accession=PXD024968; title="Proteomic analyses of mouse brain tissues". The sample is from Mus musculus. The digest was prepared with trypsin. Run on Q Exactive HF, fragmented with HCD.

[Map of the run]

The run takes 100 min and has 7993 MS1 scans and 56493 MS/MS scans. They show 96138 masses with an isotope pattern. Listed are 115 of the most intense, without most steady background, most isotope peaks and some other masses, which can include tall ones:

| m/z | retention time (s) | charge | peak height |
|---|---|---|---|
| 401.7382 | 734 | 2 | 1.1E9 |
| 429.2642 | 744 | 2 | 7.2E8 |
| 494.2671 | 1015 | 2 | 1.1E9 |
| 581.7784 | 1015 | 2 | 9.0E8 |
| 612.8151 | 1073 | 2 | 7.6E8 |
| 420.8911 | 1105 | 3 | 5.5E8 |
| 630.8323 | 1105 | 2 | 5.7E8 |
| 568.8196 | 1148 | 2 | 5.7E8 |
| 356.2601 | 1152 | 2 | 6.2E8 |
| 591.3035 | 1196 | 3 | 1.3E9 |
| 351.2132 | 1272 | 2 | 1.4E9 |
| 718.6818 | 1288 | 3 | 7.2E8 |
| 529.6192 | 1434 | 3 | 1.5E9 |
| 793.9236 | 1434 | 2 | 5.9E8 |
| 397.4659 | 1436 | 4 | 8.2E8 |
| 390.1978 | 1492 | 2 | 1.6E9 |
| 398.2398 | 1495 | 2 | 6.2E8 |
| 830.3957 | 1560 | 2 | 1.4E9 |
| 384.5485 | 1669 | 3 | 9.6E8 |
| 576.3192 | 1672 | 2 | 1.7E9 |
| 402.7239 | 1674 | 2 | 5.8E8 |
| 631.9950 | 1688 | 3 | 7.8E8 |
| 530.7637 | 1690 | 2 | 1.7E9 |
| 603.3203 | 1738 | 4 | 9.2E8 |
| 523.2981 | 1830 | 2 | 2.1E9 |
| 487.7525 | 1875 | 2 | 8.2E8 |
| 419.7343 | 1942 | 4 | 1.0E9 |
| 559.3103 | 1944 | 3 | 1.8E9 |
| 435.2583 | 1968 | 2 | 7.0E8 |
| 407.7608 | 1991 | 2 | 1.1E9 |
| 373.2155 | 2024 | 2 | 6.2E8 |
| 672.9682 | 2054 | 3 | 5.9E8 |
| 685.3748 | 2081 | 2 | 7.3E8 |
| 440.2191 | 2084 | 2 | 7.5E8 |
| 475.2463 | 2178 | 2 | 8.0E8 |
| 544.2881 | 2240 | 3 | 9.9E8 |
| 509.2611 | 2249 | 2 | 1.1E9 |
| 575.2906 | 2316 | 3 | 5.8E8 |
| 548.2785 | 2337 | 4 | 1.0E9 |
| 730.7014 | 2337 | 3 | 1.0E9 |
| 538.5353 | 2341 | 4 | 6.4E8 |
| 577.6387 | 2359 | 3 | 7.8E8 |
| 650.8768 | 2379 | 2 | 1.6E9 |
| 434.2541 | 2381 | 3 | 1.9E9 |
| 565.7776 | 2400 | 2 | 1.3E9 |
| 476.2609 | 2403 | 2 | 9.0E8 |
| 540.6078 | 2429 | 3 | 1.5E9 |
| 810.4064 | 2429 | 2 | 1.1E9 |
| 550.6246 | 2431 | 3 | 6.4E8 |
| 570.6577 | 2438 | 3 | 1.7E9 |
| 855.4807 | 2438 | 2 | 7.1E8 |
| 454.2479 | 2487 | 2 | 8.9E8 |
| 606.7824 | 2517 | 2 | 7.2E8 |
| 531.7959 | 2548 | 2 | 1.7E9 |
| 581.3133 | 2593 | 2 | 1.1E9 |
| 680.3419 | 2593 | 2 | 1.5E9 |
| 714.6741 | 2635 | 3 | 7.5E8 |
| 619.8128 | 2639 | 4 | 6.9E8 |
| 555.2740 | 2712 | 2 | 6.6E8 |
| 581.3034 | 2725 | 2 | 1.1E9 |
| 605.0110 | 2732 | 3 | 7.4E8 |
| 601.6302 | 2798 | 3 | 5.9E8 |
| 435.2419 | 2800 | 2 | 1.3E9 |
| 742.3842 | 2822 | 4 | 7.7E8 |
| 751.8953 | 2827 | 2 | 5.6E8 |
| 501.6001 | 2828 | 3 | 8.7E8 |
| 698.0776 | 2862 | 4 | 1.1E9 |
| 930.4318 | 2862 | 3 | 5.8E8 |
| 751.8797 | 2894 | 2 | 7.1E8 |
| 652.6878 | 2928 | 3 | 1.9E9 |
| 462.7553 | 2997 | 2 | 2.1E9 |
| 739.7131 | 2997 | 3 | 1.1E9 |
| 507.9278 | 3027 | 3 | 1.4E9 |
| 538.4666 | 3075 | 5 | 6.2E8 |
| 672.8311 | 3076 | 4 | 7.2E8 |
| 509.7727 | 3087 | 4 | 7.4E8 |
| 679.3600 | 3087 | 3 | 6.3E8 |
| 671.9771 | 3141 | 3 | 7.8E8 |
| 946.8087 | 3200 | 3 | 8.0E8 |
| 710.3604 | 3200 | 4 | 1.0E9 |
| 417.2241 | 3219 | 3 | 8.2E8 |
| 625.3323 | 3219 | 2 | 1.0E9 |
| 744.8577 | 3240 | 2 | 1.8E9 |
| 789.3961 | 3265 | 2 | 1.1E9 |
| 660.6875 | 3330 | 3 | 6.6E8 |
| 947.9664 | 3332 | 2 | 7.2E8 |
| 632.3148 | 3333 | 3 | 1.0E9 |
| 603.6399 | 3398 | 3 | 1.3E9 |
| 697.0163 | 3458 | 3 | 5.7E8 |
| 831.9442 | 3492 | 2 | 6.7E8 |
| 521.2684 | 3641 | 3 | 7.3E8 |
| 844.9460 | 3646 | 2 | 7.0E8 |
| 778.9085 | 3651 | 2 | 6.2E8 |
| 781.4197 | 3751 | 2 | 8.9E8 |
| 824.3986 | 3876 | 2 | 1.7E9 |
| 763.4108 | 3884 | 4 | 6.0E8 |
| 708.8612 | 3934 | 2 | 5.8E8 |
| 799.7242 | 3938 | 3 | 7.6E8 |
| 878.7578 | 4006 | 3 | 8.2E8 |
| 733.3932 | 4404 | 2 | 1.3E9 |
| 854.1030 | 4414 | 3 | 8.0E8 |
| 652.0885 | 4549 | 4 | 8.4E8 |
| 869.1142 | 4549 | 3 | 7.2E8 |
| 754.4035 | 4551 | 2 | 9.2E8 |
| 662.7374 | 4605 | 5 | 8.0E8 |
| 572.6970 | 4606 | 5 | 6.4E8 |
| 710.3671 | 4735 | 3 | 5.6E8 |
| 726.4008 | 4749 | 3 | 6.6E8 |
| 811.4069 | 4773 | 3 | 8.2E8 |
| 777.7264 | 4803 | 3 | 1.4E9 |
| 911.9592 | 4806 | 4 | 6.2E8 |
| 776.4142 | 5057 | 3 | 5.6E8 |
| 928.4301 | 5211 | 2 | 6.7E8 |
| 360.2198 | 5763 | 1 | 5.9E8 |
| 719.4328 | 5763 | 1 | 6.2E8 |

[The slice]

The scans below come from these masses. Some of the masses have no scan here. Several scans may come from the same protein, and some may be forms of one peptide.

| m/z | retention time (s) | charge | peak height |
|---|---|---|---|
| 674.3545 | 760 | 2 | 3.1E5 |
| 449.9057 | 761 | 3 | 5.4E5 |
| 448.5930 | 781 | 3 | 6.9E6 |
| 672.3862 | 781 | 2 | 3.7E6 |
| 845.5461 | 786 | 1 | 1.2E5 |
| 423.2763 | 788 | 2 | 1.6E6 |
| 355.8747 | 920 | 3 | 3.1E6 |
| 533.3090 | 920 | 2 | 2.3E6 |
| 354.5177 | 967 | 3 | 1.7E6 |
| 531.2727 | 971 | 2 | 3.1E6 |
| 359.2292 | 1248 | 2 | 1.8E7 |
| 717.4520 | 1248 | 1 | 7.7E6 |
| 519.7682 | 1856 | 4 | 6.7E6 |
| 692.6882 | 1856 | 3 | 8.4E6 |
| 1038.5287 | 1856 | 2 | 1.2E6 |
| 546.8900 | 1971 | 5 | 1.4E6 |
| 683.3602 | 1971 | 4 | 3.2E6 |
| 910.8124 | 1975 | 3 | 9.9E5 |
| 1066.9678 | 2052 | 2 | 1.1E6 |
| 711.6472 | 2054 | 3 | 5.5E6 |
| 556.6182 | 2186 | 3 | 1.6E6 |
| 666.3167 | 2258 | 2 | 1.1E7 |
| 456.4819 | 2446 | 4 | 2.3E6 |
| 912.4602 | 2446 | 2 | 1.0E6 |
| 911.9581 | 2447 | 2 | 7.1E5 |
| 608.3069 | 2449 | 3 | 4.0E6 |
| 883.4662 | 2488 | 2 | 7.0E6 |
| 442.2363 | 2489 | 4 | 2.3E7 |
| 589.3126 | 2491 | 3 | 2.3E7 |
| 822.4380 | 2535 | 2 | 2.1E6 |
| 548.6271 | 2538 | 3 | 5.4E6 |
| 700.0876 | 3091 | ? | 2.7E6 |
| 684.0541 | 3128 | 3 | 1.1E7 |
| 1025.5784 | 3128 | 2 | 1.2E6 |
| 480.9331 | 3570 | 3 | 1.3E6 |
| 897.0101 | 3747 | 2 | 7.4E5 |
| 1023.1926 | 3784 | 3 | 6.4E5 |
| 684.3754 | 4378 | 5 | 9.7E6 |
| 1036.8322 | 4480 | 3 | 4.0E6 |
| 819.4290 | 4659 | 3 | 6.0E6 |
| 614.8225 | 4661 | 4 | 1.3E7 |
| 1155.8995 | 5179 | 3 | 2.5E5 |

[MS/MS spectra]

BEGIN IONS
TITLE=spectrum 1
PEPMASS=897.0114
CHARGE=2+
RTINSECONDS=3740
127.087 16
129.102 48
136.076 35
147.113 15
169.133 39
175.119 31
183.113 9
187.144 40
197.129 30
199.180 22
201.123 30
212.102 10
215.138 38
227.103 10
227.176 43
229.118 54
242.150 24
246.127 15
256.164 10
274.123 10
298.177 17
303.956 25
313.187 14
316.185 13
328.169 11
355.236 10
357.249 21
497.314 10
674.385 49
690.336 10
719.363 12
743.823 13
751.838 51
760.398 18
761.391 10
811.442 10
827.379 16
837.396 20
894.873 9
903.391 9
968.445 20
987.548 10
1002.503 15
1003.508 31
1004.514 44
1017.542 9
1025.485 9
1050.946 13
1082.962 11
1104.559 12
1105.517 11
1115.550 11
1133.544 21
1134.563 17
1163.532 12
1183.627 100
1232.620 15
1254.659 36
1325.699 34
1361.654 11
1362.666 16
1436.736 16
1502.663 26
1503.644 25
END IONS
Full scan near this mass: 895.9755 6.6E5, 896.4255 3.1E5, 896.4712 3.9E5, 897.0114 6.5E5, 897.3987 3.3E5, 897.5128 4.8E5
Identified fragments:
147.113	y1
357.249	y3
674.385	y6
811.442	y7
1183.627	y10
1254.659	y11
1325.699	y12
227.176	b2
129.102	y1-H2O
1436.736	y13-NH3
199.180	a2
313.187	int(LQA)
355.236	int(LLQ)
136.076	Imm-Y
Matches:
1. LLLQAAPQFHPGYPLK	99%
Protein: Titin (Ttn, A2ASS6)

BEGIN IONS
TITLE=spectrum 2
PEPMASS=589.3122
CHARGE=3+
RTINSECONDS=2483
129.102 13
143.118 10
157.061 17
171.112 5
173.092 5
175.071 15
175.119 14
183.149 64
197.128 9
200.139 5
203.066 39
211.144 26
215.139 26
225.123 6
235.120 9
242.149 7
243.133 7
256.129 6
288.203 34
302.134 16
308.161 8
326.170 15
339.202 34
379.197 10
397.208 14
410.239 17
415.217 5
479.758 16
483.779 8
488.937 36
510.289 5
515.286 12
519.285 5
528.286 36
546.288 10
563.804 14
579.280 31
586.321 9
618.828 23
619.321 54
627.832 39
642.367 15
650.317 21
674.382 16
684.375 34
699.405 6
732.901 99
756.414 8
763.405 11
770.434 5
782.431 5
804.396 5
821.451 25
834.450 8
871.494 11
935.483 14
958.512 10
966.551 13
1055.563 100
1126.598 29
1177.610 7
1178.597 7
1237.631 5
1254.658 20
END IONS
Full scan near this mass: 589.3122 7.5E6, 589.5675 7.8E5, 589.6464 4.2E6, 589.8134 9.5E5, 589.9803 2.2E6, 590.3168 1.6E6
Identified fragments:
175.119	y1
288.203	y2
546.288	y4
674.382	y5
821.451	y6
958.512	y7
479.758	y7++
1055.563	y8
528.286	y8++
1126.598	y9
563.804	y9++
1254.658	y10
627.832	y10++
684.375	y11++
732.901	y12++
488.937	y12+++
782.431	y13++
203.066	b2
302.134	b3
519.285	y8-H2O++
1237.631	y10-NH3
618.828	y10-H2O++
619.321	y10-NH3++
175.071	a2
183.149	int(PI-CO)
197.128	int(VP)
211.144	int(PI)
215.139	int(EL-CO)
225.123	int(EL-H2O)
235.120	int(PH)
242.149	int(IQ)
243.133	int(EL)
339.202	int(PIQ)
410.239	int(PIQA)
Matches:
1. SDVPIQAPHFKEELR	99%
Protein: Titin (Ttn, A2ASS6)

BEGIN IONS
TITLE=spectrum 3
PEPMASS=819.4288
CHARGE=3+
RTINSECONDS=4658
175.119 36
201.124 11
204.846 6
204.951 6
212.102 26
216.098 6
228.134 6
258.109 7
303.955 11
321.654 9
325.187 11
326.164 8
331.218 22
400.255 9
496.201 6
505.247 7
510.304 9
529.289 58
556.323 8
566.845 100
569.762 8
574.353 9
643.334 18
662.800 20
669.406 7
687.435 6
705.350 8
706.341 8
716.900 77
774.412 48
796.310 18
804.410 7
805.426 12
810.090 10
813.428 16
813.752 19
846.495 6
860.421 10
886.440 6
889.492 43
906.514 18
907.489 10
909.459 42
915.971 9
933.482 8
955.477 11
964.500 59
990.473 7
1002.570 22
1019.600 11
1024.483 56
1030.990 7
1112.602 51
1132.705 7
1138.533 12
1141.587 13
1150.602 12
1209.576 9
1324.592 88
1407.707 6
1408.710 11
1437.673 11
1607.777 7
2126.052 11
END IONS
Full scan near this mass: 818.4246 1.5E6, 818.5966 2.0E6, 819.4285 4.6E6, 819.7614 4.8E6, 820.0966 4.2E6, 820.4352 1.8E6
Identified fragments:
175.119	y1
331.218	y2
906.514	y7
1019.600	y8
510.304	y8++
566.845	y9++
716.900	y13++
774.412	y14++
915.971	y17++
964.500	y18++
529.289	b4
909.459	b8
1024.483	b9
1138.533	b11
569.762	b11++
1209.576	b12
1324.592	b13
662.800	b13++
1437.673	b14
1607.777	b16
2126.052	b20
1141.587	b21++
556.323	y4-NH3
669.406	y5-NH3
889.492	y7-NH3
1002.570	y8-NH3
813.428	parent-H2O+++
813.752	parent-NH3+++
496.201	int(PPADD)
Matches:
1. VSWRPPADDGGADILGYILERR	99%
Protein: Titin (Ttn, A2ASS6)

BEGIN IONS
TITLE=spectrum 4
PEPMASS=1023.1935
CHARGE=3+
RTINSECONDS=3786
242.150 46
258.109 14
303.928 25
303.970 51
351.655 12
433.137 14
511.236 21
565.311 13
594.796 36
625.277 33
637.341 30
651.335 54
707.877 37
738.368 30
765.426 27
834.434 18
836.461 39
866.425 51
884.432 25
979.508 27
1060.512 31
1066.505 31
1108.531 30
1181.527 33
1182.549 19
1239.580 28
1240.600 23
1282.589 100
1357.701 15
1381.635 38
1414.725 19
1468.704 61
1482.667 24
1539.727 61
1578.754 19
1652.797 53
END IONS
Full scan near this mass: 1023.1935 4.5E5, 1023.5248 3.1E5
Identified fragments:
565.311	y4
765.426	y6
836.461	y7
1066.505	y9
1181.527	y10
1282.589	y11
1381.635	y12
1468.704	y13
1539.727	y14
1652.797	y15
242.150	b2
1060.512	b9
594.796	b10++
651.335	b11++
1414.725	b12
707.877	b12++
834.434	b15-H2O++
258.109	int(QE)
Matches:
1. IQEFKGGYHQLIIASVTDDDATVYQVR picked at isotope +1	99%
Protein: Titin (Ttn, A2ASS6)

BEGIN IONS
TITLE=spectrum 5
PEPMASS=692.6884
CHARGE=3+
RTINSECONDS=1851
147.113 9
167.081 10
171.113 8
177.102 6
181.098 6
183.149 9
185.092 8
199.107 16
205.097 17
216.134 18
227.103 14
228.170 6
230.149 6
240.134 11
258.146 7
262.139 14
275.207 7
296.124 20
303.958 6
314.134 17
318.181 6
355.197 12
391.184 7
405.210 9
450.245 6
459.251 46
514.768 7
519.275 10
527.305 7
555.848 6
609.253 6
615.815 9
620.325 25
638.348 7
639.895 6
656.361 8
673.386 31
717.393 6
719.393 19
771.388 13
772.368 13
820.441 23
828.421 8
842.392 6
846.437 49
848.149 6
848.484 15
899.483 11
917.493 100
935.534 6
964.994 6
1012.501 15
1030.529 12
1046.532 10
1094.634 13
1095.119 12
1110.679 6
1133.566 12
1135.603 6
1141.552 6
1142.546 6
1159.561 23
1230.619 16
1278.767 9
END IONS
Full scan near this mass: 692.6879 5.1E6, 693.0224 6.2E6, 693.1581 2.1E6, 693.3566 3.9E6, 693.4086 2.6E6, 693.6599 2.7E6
Identified fragments:
147.113	y1
262.139	y2
391.184	y3
519.275	y4
620.325	y5
719.393	y6
820.441	y7
917.493	y8
459.251	y8++
1046.532	y9
1133.566	y10
1230.619	y11
615.815	y11++
964.994	y18++
205.097	b2
318.181	b3
405.210	b4
717.393	b7
846.437	b8
1030.529	b10
1159.561	b11
899.483	y8-H2O
450.245	y8-H2O++
514.768	y9-H2O++
828.421	b8-H2O
1012.501	b10-H2O
1141.552	b11-H2O
1142.546	b11-NH3
177.102	a2
167.081	int(PS-H2O)
171.113	int(GL)
181.098	int(PT-H2O)
185.092	int(PS)
199.107	int(PT)
216.134	int(SK)
227.103	int(EP)
230.149	int(TK)
240.134	int(KE-H2O)
258.146	int(KE)
296.124	int(PSE-H2O)
314.134	int(PSE)
656.361	int(PTVTKE)
Matches:
1. FGLSKPSEPSEPTVTKEDK	99%
Protein: Titin (Ttn, A2ASS6)

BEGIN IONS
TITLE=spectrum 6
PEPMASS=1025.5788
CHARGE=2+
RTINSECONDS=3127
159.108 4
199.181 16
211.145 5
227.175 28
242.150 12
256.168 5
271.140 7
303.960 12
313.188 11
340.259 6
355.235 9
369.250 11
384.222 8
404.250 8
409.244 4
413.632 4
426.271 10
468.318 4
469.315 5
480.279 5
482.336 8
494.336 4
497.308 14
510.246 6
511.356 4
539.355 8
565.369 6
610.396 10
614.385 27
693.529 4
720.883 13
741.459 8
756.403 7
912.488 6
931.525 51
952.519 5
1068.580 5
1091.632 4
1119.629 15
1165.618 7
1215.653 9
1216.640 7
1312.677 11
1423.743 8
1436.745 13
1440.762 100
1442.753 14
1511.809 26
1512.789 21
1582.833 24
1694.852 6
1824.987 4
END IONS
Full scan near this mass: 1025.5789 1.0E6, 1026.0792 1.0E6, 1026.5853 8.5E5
Compared with scan 1, this peptide measures about 257.13 Da heavier. Shared peaks include that scan's b2. Moved by the same mass: scan 1's y1 to 404.250 (y3 here), y3 to 614.385 (y5 here), y6 to 931.525 (y8 here), y7 to 1068.580 (y9 here), y10 to 1440.762 (y12 here).
Identified fragments:
404.250	y3
614.385	y5
931.525	y8
1068.580	y9
1215.653	y10
1440.762	y12
720.883	y12++
1511.809	y13
756.403	y13++
1582.833	y14
912.488	y16++
227.175	b2
340.259	b3
468.318	b4
539.355	b5
610.396	b6
1119.629	b10
952.519	b17++
1423.743	y12-NH3
199.181	a2
511.356	a5
1091.632	a10
211.145	int(PL)
242.150	int(LQ)
271.140	int(QAA)
313.188	int(LQA)
355.235	int(LLQ)
384.222	int(LQAA)
426.271	int(LLQA)
510.246	int(PQFH)
Matches:
1. LLLQAAPQFHPGYPLKEK	99%
Protein: Titin (Ttn, A2ASS6)

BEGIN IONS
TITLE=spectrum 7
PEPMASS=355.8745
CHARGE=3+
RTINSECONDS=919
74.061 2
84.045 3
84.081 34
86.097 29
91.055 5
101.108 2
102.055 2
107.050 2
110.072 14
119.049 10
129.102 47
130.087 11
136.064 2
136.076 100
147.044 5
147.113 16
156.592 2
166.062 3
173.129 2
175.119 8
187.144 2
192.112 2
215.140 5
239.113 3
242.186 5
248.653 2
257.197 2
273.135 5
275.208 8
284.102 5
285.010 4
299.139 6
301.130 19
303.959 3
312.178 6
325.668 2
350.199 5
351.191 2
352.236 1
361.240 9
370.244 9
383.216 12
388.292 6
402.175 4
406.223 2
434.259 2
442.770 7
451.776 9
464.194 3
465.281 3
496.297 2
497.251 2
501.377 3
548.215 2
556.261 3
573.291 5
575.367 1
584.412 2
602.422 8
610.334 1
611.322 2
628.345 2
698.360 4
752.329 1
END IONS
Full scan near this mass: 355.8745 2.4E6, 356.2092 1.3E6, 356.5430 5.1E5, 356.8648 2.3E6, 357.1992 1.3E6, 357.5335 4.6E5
Identified fragments:
147.113	y1
74.061	y1++
275.208	y2
388.292	y3
501.377	y4
602.422	y5
370.244	y6++
451.776	y7++
464.194	b3
129.102	y1-H2O
130.087	y1-NH3
257.197	y2-H2O
584.412	y5-H2O
361.240	y6-H2O++
442.770	y7-H2O++
299.139	a2
350.199	parent-NH3+++
187.144	int(TL-CO)
215.140	int(TL)
239.113	int(HT)
242.186	int(IK)
273.135	int(YH-CO)
301.130	int(YH)
402.175	int(YHT)
465.281	int(HTLI)
84.081	Imm-K-NH3
86.097	Imm-L/I
101.108	Imm-K
110.072	Imm-H
136.076	Imm-Y
Matches:
1. YYHTLIKK	99%
Protein: Titin (Ttn, A2ASS6)
Another precursor seems to contribute: KELSDIAHR (3+), giving y1 175.119, y2 312.178, y3 383.216, y4 496.297, b5 573.291, y5 611.322, y6 698.360

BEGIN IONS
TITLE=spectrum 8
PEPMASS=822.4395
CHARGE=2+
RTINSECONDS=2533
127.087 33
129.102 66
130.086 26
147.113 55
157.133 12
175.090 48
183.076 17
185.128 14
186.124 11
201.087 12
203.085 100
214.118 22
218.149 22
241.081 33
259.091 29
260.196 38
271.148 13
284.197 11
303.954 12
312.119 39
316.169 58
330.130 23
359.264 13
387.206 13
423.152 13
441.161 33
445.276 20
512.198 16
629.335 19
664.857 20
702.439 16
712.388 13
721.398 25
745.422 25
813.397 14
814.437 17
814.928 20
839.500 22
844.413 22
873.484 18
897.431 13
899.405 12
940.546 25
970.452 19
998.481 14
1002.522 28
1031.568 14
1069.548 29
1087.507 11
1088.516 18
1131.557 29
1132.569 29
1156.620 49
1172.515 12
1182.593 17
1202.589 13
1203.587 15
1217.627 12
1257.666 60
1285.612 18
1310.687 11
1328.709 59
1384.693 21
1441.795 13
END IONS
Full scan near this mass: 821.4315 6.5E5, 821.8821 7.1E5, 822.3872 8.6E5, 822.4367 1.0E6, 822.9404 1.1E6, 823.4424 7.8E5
Identified fragments:
147.113	y1
260.196	y2
359.264	y3
702.439	y6
839.500	y7
940.546	y8
1156.620	y10
1257.666	y11
629.335	y11++
1328.709	y12
664.857	y12++
1441.795	y13
721.398	y13++
203.085	b2
316.169	b3
387.206	b4
1172.515	b11
1285.612	b12
129.102	y1-H2O
130.086	y1-NH3
1310.687	y12-H2O
712.388	y13-H2O++
175.090	a2
157.133	int(IA-CO)
185.128	int(IA)
Matches:
1. AMIATSETHTELVIK	99%
Protein: Titin (Ttn, A2ASS6)

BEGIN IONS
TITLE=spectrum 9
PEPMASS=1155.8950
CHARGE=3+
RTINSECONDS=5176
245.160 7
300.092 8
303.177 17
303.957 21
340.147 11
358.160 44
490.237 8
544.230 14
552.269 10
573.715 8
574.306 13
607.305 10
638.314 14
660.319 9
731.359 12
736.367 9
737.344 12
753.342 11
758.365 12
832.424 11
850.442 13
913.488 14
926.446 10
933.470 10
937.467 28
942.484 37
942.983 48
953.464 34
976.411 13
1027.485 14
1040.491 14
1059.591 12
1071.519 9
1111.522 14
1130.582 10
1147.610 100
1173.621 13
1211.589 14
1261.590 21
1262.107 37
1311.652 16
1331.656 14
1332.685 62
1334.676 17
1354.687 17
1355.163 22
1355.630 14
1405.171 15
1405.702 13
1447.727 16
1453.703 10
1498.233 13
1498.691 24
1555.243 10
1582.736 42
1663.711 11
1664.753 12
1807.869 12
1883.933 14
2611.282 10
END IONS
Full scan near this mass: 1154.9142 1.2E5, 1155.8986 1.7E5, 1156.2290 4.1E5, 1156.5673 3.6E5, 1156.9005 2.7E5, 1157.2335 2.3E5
Identified fragments:
303.177	y2
850.442	y7
937.467	y8
1147.610	y10
574.306	y10++
1332.685	y13
1447.727	y14
1883.933	y18
942.484	y18++
1261.590	y23++
1354.687	y25++
1405.171	y26++
1498.233	y28++
358.160	b3
758.365	b7
1582.736	b14
832.424	y7-H2O
1130.582	y10-NH3
933.470	y18-H2O++
340.147	b3-H2O
926.446	b9-H2O
1027.485	b10-H2O
552.269	int(PPELD)
942.983	y18++ iso1
Matches:
1. IDEIDATSVTISWEPPELDGGAPLSGYVVEQR plus a sodium ion in place of a proton (+21.982 Da), site not determined	40%
Protein: Titin (Ttn, A2ASS6), if the peptide is right

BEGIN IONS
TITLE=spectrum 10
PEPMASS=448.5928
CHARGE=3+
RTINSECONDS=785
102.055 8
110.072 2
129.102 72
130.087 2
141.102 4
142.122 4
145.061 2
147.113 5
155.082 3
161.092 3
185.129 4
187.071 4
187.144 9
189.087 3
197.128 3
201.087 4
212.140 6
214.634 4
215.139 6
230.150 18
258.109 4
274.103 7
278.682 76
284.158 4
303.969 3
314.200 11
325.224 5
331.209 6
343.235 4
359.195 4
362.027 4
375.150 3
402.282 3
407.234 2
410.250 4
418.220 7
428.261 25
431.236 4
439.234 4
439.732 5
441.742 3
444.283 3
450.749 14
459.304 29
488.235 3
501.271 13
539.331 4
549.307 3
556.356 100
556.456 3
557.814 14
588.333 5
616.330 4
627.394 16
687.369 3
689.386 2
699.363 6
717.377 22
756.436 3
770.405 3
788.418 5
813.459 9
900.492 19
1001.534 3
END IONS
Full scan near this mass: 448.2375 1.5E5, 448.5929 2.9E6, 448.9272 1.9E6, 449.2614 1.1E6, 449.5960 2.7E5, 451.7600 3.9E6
Identified fragments:
147.113	y1
402.282	y3
459.304	y4
556.356	y5
278.682	y5++
627.394	y6
314.200	y6++
756.436	y7
813.459	y8
407.234	y8++
900.492	y9
450.749	y9++
1001.534	y10
501.271	y10++
557.814	y11++
230.150	b2
343.235	b3
444.283	b4
588.333	b6
717.377	b7
359.195	b7++
788.418	b8
129.102	y1-H2O
130.087	y1-NH3
539.331	y5-NH3
441.742	y9-H2O++
549.307	y11-NH3++
212.140	b2-H2O
325.224	b3-H2O
699.363	b7-H2O
770.405	b8-H2O
689.386	a7
145.061	int(SG)
155.082	int(PG)
161.092	int(TS-CO)
187.071	int(GE)
187.144	int(LT-CO)
189.087	int(TS)
197.128	int(LT-H2O)
201.087	int(EA)
215.139	int(LT)
258.109	int(GEA)
274.103	int(SGE)
375.150	int(TSGE)
410.250	int(PGVR)
102.055	Imm-E
Matches:
1. TKLTSGEAPGVRK	99%
Protein: Titin (Ttn, A2ASS6)

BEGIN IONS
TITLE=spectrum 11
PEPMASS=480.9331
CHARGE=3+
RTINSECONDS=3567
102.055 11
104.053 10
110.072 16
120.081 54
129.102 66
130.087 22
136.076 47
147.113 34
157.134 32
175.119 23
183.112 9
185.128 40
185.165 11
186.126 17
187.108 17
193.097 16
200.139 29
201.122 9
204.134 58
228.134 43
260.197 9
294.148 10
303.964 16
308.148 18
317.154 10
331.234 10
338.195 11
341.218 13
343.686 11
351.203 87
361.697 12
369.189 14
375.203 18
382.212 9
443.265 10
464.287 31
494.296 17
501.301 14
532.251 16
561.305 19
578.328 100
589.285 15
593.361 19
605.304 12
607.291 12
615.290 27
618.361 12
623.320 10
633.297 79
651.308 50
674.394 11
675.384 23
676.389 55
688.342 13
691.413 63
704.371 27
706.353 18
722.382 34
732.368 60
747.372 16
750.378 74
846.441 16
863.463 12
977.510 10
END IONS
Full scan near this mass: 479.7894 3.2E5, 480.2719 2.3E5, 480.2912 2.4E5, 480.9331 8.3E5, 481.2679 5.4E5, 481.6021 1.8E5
Identified fragments:
147.113	y1
204.134	y2
351.203	y3
464.287	y4
578.328	y5
691.413	y6
651.308	b5
750.378	b6
863.463	b7
977.510	b8
129.102	y1-H2O
130.087	y1-NH3
186.126	y2-H2O
187.108	y2-NH3
561.305	y5-NH3
369.189	b3-H2O
532.251	b4-H2O
633.297	b5-H2O
317.154	b5-H2O++
732.368	b6-H2O
846.441	b7-NH3
102.055	a1
722.382	a6
183.112	int(TV-H2O)
200.139	int(IN-CO)
201.122	int(TV)
228.134	int(IN)
341.218	int(INL)
375.203	int(NLF)
120.081	Imm-F
136.076	Imm-Y
Matches:
1. ETRYTVINLFGK	99%
Protein: Titin (Ttn, A2ASS6)

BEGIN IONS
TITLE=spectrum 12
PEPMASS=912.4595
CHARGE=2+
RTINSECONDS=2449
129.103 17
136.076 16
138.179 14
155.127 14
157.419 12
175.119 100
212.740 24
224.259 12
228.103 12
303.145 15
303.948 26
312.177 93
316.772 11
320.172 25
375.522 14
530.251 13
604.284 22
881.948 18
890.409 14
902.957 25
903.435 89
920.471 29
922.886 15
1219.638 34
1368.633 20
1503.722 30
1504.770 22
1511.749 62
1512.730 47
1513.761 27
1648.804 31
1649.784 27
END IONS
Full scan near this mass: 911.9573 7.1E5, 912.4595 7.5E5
Identified fragments:
175.119	y1
312.177	y2
604.284	y4
903.435	y7
1503.722	y13
320.172	b2
920.471	b8
1219.638	b11
1511.749	b13
1648.804	b14
303.145	b2-NH3
902.957	parent-H2O++
136.076	Imm-Y
Matches:
1. YRSTGLIEGLEYEHR picked at isotope +1	85%
Protein: Titin (Ttn, A2ASS6)

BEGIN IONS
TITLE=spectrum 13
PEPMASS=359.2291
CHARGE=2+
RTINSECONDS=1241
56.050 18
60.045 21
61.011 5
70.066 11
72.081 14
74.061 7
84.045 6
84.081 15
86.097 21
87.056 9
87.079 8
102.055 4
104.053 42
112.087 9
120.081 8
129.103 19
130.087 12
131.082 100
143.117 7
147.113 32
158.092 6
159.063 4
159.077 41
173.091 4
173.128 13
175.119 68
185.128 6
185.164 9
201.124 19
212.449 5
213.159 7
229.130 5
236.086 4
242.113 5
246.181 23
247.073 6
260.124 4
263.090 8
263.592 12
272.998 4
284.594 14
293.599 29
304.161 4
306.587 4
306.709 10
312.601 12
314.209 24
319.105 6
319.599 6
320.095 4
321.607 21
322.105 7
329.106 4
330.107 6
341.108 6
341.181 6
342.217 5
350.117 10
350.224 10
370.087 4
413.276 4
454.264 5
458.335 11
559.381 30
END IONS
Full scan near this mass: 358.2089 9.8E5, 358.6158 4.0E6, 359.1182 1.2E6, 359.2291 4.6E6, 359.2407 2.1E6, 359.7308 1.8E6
Identified fragments:
147.113	y1
246.181	y2
458.335	y4
559.381	y5
159.077	b2
260.124	b3
129.103	y1-H2O
130.087	y1-NH3
306.709	y6-H2O++
242.113	b3-H2O
341.181	b4-H2O
454.264	b5-H2O
60.045	a1
131.082	a2
350.224	parent-H2O++
314.209	int(TVL)
413.276	int(TVLV)
72.081	Imm-V
74.061	Imm-T
84.081	Imm-K-NH3
86.097	Imm-L/I
Matches:
1. SATVLVK	85%
Protein: Titin (Ttn, A2ASS6)

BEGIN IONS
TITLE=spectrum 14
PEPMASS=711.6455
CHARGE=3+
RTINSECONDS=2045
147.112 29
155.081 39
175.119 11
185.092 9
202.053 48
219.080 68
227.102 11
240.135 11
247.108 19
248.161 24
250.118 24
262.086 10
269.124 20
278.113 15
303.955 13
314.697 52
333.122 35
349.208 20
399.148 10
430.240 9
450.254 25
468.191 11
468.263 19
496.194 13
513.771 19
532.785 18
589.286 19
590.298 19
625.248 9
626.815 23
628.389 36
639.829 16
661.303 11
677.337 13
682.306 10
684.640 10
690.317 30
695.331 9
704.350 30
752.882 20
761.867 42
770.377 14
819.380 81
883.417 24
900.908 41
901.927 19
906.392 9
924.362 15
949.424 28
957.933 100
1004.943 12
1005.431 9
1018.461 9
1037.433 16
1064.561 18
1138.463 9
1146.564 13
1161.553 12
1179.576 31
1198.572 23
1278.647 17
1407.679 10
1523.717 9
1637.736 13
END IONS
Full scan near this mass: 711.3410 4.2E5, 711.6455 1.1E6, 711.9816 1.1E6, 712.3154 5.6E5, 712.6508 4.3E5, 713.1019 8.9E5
Identified fragments:
147.112	y1
248.161	y2
349.208	y3
450.254	y4
468.263	y8++
1064.561	y9
532.785	y9++
1179.576	y10
590.298	y10++
1278.647	y11
639.829	y11++
1407.679	y12
704.350	y12++
761.867	y13++
1637.736	y14
819.380	y14++
900.908	y15++
957.933	y16++
219.080	b2
333.122	b3
496.194	b4
1161.553	y10-H2O
949.424	y16-NH3++
155.081	b2-CH4SO
269.124	b3-CH4SO
468.191	a4
690.317	parent-CH4SO+++
250.118	int(NY-CO)
262.086	int(M(+15.99)N)
278.113	int(NY)
Matches:
1. AM(+15.99)NYDDEVDETREVTTTK	99%
Protein: Titin (Ttn, A2ASS6)

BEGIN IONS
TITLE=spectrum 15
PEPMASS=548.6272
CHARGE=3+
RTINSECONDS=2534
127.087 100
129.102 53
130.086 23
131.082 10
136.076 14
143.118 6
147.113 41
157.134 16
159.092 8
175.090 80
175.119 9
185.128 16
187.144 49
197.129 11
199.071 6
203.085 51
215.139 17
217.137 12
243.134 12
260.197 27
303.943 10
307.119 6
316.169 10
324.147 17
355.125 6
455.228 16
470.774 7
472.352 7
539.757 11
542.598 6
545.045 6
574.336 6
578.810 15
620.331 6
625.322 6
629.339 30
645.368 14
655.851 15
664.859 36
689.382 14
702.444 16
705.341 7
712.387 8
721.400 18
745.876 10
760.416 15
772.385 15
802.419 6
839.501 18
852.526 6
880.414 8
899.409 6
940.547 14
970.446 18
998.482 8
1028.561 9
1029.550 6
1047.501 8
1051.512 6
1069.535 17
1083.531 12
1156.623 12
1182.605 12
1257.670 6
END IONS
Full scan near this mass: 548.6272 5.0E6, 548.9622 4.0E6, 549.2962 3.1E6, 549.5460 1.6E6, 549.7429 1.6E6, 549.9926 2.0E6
Same neutral mass as scan 8, at another charge and at about the same time. Shared peaks include that scan's y6, y7, y8, y10, y11, y11++, y12++ and y13++.
Identified fragments:
147.113	y1
260.197	y2
472.352	y4
702.444	y6
839.501	y7
940.547	y8
470.774	y8++
1156.623	y10
578.810	y10++
1257.670	y11
629.339	y11++
664.859	y12++
721.400	y13++
203.085	b2
316.169	b3
129.102	y1-H2O
130.086	y1-NH3
620.331	y11-H2O++
655.851	y12-H2O++
175.090	a2
157.134	int(IA-CO)
185.128	int(IA)
215.139	int(EL-CO)
243.134	int(EL)
Matches:
1. AMIATSETHTELVIK	99%
Protein: Titin (Ttn, A2ASS6)

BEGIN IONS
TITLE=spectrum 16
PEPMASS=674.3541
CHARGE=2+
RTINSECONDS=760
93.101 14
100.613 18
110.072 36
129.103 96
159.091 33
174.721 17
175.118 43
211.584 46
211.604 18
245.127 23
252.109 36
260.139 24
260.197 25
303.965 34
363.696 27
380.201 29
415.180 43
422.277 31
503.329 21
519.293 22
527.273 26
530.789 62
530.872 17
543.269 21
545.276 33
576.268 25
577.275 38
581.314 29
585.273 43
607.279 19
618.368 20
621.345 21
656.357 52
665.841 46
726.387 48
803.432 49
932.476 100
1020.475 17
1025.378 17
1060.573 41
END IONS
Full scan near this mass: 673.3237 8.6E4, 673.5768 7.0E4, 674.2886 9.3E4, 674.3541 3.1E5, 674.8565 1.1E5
Identified fragments:
175.118	y1
503.329	y4
803.432	y7
932.476	y8
1060.573	y9
530.789	y9++
581.314	y10++
545.276	b4
260.139	a2
665.841	parent-NH3++
159.091	Imm-W
Matches:
1. WTKEGQDISKR	99%
Protein: Titin (Ttn, A2ASS6)

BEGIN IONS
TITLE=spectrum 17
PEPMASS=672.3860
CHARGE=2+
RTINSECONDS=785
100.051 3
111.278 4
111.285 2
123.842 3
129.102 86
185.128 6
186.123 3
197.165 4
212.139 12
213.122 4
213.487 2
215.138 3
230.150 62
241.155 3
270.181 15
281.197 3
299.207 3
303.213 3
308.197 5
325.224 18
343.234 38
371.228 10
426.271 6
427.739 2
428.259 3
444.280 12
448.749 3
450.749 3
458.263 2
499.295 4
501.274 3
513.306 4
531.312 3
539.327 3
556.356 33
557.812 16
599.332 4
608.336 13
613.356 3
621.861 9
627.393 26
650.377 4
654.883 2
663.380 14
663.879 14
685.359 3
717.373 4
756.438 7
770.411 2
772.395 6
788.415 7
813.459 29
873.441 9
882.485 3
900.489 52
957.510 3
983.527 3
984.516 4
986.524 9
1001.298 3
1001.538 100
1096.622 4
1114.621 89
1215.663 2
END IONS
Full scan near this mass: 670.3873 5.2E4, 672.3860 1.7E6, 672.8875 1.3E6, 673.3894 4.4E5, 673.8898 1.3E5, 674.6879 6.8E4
Same neutral mass as scan 10, in a different charge state and at about the same time. Recurring here: that scan's y6, y7, y8, y9, y9++, y10, y10++ and y11++.
Identified fragments:
303.213	y2
556.356	y5
627.393	y6
756.438	y7
813.459	y8
900.489	y9
450.749	y9++
1001.538	y10
501.274	y10++
1114.621	y11
557.812	y11++
621.861	y12++
230.150	b2
343.234	b3
444.280	b4
531.312	b5
717.373	b7
788.415	b8
599.332	b12++
129.102	y1-H2O
539.327	y5-NH3
882.485	y9-H2O
983.527	y10-H2O
984.516	y10-NH3
212.139	b2-H2O
213.122	b2-NH3
325.224	b3-H2O
426.271	b4-H2O
513.306	b5-H2O
770.411	b8-H2O
663.380	parent-H2O++
215.138	int(LT)
663.879	parent-H2O++ iso1
Matches:
1. TKLTSGEAPGVRK	99%
Protein: Titin (Ttn, A2ASS6)

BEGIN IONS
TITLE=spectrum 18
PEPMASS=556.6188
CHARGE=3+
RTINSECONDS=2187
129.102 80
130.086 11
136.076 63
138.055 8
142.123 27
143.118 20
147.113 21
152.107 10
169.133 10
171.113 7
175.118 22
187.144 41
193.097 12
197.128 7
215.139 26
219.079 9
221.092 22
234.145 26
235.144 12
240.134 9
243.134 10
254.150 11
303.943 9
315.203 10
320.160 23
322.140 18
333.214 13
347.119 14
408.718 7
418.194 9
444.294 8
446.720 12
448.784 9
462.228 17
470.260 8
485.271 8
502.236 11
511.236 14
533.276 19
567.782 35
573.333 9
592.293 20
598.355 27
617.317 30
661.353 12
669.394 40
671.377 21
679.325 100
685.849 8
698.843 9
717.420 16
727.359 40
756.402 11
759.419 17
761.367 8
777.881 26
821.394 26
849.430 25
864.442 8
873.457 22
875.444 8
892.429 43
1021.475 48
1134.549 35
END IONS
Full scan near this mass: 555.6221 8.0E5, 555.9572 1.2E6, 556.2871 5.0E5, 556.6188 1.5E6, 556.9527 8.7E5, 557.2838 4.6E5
Identified fragments:
175.118	y1
462.228	y4
533.276	y5
661.353	y6
821.394	y7
892.429	y8
446.720	y8++
1021.475	y9
511.236	y9++
1134.549	y10
567.782	y10++
617.317	y11++
698.843	y12++
727.359	y13++
777.881	y14++
215.139	b2
502.236	y9-H2O++
197.128	b2-H2O
254.150	b3-H2O
187.144	a2
193.097	int(GY-CO)
221.092	int(GY)
243.134	int(LE)
320.160	int(GYV)
322.140	int(TGY)
136.076	Imm-Y
Matches:
1. LTGYVLEAC(+57.02)KAGTER	99%
Protein: Titin (Ttn, A2ASS6)

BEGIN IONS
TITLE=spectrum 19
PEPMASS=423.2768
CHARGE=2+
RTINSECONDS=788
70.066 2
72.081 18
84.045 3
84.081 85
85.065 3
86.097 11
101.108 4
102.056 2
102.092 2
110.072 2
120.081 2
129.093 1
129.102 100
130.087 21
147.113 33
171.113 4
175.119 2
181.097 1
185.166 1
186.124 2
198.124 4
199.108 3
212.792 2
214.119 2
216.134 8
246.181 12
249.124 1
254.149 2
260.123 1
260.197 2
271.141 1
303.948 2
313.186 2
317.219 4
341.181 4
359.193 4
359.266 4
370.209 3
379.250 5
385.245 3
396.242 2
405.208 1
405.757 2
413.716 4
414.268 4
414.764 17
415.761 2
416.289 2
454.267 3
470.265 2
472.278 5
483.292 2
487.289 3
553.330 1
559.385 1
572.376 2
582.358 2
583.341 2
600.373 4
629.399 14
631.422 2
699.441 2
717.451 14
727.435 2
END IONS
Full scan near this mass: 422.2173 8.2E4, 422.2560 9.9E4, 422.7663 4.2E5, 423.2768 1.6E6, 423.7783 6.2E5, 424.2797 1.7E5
Against scan 13, the neutral mass is about 128.10 Da heavier. Recurring here: that scan's y1, y2 and y5.
Identified fragments:
147.113	y1
246.181	y2
359.266	y3
559.385	y5
717.451	y7
216.134	b2
487.289	b5
600.373	b6
699.441	b7
129.102	y1-H2O
130.087	y1-NH3
198.124	b2-H2O
199.108	b2-NH3
370.209	b4-H2O
470.265	b5-NH3
582.358	b6-H2O
583.341	b6-NH3
101.108	a1
414.268	parent-H2O++
414.764	parent-NH3++
260.123	int(SAT)
359.193	int(SATV)
385.245	int(ATVL)
72.081	Imm-V
84.081	Imm-K-NH3
86.097	Imm-L/I
Matches:
1. KSATVLVK	99%
Protein: Titin (Ttn, A2ASS6)
Another precursor seems to contribute: SKGGVVGIK (2+), giving y2 260.197, y3 317.219, y4 416.289, y6 572.376, y7 629.399

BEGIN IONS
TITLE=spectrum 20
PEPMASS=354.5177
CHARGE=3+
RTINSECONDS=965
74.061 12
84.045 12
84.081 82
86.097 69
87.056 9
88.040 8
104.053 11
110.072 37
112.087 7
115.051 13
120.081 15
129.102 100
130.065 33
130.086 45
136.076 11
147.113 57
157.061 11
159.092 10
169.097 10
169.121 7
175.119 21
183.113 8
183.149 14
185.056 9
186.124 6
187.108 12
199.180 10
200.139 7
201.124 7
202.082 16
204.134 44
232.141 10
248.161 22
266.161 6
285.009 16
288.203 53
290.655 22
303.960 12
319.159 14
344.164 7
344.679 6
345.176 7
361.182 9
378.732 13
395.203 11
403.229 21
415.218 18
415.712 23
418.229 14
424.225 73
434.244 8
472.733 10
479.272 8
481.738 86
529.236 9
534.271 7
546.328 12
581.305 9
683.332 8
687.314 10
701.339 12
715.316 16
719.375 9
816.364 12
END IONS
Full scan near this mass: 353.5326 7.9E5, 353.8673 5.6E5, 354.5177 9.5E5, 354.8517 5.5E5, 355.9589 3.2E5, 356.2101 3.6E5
Identified fragments:
147.113	y1
74.061	y1++
248.161	y2
434.244	y3
424.225	y6++
481.738	y7++
129.102	y1-H2O
130.086	y1-NH3
415.218	y6-H2O++
415.712	y6-NH3++
472.733	y7-H2O++
187.108	a2
529.236	int(DQRE)
84.045	Imm-E-H2O
84.081	Imm-K-NH3
88.040	Imm-D
112.087	Imm-R-NH3
159.092	Imm-W
Matches:
1. VDQREWTK	99%
Protein: Titin (Ttn, A2ASS6)

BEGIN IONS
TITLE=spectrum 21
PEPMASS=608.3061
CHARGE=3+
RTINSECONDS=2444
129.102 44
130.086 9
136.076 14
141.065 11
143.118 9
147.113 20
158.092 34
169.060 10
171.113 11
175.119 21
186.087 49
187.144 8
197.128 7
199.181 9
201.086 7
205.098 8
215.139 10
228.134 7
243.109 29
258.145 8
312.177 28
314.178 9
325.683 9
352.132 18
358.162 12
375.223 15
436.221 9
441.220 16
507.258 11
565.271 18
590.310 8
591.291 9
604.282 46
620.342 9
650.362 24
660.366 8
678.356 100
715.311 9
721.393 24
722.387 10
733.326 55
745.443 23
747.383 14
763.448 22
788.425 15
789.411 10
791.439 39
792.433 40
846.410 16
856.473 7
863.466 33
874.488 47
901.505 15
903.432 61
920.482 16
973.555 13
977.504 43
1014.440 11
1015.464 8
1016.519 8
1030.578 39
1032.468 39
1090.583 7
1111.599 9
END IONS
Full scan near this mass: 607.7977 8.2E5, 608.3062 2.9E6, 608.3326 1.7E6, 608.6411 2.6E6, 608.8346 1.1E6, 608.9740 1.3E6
Identified fragments:
175.119	y1
312.177	y2
441.220	y3
604.282	y4
733.326	y5
846.410	y6
903.432	y7
1032.468	y8
565.271	b5
678.356	b6
791.439	b7
920.482	b8
977.504	b9
1090.583	b10
158.092	y1-NH3
715.311	y5-H2O
358.162	y5-H2O++
650.362	a6
763.448	a7
143.118	int(GL-CO)
171.113	int(GL)
136.076	Imm-Y
Matches:
1. YRSTGLIEGLEYEHR	99%
Protein: Titin (Ttn, A2ASS6)
Another precursor seems to contribute: NAGVEGSLIVEK (2+), giving y1 147.113, b2 186.087, b3 243.109, y3 375.223, y7 745.443, y8 874.488, y9 973.555, y10 1030.578

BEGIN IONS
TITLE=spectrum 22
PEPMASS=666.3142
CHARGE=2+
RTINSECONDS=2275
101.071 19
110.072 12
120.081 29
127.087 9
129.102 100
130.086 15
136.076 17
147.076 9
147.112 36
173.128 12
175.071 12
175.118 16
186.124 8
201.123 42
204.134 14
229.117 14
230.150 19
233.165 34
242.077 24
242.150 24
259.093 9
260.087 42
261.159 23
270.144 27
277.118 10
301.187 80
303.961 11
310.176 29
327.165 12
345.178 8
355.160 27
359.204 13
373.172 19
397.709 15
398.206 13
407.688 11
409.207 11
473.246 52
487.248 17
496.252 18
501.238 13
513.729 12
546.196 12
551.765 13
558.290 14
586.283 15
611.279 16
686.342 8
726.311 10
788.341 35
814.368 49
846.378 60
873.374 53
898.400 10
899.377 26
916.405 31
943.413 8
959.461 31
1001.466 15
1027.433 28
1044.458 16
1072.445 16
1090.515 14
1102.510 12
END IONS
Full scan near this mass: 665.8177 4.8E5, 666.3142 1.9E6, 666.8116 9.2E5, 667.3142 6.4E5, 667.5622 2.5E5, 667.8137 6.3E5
Identified fragments:
175.118	y1
496.252	y4
611.279	y5
726.311	y6
873.374	y7
1001.466	y8
501.238	y8++
1102.510	y9
551.765	y9++
229.117	b2
201.123	a2
120.081	Imm-F
136.076	Imm-Y
Matches:
1. DITKFDDGTYR picked at isotope +1	90%
Protein: Titin (Ttn, A2ASS6)
Another precursor seems to contribute: DGSLIC(+57.02)QAGEPGK (2+), giving y1 147.112, y2 204.134, b3 260.087, y3 301.187, b4 373.172, y5 487.248, y6 558.290, y7 686.342, y8 846.378, y9 959.461

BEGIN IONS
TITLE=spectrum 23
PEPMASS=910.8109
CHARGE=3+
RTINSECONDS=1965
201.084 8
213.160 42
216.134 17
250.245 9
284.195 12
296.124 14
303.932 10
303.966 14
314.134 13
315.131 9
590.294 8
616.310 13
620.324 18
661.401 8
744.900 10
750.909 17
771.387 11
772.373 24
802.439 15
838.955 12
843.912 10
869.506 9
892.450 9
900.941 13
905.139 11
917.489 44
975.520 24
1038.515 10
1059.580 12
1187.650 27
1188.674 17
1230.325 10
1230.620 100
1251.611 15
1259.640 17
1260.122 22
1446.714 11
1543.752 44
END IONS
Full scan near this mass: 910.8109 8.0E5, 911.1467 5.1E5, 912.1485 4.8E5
Compared with scan 5, this peptide measures about 654.37 Da heavier. Recurring here: that scan's y5, y8 and y11. Moved by the same mass: scan 5's b4 to 1059.580 (b10 here).
Identified fragments:
620.324	y5
917.489	y8
1230.620	y11
1446.714	y13
1543.752	y14
772.373	y14++
1038.515	y19++
1259.640	y23++
213.160	b2
284.195	b3
802.439	b7
1059.580	b10
750.909	b14++
905.139	parent-NH3+++
216.134	int(SK)
296.124	int(PSE-H2O)
314.134	int(PSE)
315.131	int(AEN)
Matches:
1. VIAENKFGLSKPSEPSEPTVTKEDK	90%
Protein: Titin (Ttn, A2ASS6)

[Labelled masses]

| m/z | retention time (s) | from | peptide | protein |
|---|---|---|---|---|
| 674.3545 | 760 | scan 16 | WTKEGQDISKR | Ttn |
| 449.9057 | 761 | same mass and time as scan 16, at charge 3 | WTKEGQDISKR | Ttn |
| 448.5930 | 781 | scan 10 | TKLTSGEAPGVRK | Ttn |
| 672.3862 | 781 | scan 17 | TKLTSGEAPGVRK | Ttn |
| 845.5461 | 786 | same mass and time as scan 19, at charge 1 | KSATVLVK | Ttn |
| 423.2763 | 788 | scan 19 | KSATVLVK | Ttn |
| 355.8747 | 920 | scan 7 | YYHTLIKK | Ttn |
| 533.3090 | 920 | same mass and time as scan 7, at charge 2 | YYHTLIKK | Ttn |
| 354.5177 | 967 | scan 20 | VDQREWTK | Ttn |
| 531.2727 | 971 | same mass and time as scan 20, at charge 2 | VDQREWTK | Ttn |
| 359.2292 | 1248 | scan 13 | SATVLVK | Ttn |
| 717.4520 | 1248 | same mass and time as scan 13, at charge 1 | SATVLVK | Ttn |
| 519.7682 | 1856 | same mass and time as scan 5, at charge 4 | FGLSKPSEPSEPTVTKEDK | Ttn |
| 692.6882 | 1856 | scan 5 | FGLSKPSEPSEPTVTKEDK | Ttn |
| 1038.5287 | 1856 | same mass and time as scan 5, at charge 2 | FGLSKPSEPSEPTVTKEDK | Ttn |
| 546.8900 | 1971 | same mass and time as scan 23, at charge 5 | VIAENKFGLSKPSEPSEPTVTKEDK | Ttn |
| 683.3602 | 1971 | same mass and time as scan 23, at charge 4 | VIAENKFGLSKPSEPSEPTVTKEDK | Ttn |
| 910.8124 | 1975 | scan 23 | VIAENKFGLSKPSEPSEPTVTKEDK | Ttn |
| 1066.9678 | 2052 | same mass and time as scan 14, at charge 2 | AM(+15.99)NYDDEVDETREVTTTK | Ttn |
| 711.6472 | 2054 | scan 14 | AM(+15.99)NYDDEVDETREVTTTK | Ttn |
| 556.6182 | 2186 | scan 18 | LTGYVLEAC(+57.02)KAGTER | Ttn |
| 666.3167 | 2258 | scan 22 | DITKFDDGTYR picked at isotope +1 | Ttn |
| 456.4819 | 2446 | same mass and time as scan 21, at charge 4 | YRSTGLIEGLEYEHR | Ttn |
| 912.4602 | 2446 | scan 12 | YRSTGLIEGLEYEHR picked at isotope +1 | Ttn |
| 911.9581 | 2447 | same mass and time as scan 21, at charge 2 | YRSTGLIEGLEYEHR | Ttn |
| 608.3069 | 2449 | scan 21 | YRSTGLIEGLEYEHR | Ttn |
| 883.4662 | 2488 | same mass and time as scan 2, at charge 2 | SDVPIQAPHFKEELR | Ttn |
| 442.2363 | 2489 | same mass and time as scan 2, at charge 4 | SDVPIQAPHFKEELR | Ttn |
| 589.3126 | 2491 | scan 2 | SDVPIQAPHFKEELR | Ttn |
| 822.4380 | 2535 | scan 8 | AMIATSETHTELVIK | Ttn |
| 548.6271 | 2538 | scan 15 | AMIATSETHTELVIK | Ttn |
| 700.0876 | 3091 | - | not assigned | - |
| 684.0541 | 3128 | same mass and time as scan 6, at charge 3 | LLLQAAPQFHPGYPLKEK | Ttn |
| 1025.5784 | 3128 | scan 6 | LLLQAAPQFHPGYPLKEK | Ttn |
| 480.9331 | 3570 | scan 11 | ETRYTVINLFGK | Ttn |
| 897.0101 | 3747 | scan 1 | LLLQAAPQFHPGYPLK | Ttn |
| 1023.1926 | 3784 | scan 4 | IQEFKGGYHQLIIASVTDDDATVYQVR picked at isotope +1 | Ttn |
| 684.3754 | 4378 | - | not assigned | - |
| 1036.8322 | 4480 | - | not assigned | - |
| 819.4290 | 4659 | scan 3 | VSWRPPADDGGADILGYILERR | Ttn |
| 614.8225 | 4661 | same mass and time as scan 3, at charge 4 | VSWRPPADDGGADILGYILERR | Ttn |
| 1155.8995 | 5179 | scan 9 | IDEIDATSVTISWEPPELDGGAPLSGYVVEQR plus a sodium ion in place of a proton (+21.982 Da), site not determined (only a guess) | Ttn, if the peptide is right |

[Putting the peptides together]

- Scans 1, 2, 3, 4, 5, 6, 7, 8, 10, 11, 12, 13, 14, 15, 16, 17, 18, 19, 20, 21, 22 and 23: 19 peptides of Titin (Ttn, A2ASS6). These scans cover residues 31315-31322, 31455-31469, 31780-31794, 31863-31870, 31959-31984, 32036-32057, 32314-32326, 32409-32426, 32710-32724, 32766-32792, 32965-32976, 32983-33007, 33010-33027, 33314-33321 and 33419-33429 of its 35213 residues. Scan 9 may belong here too.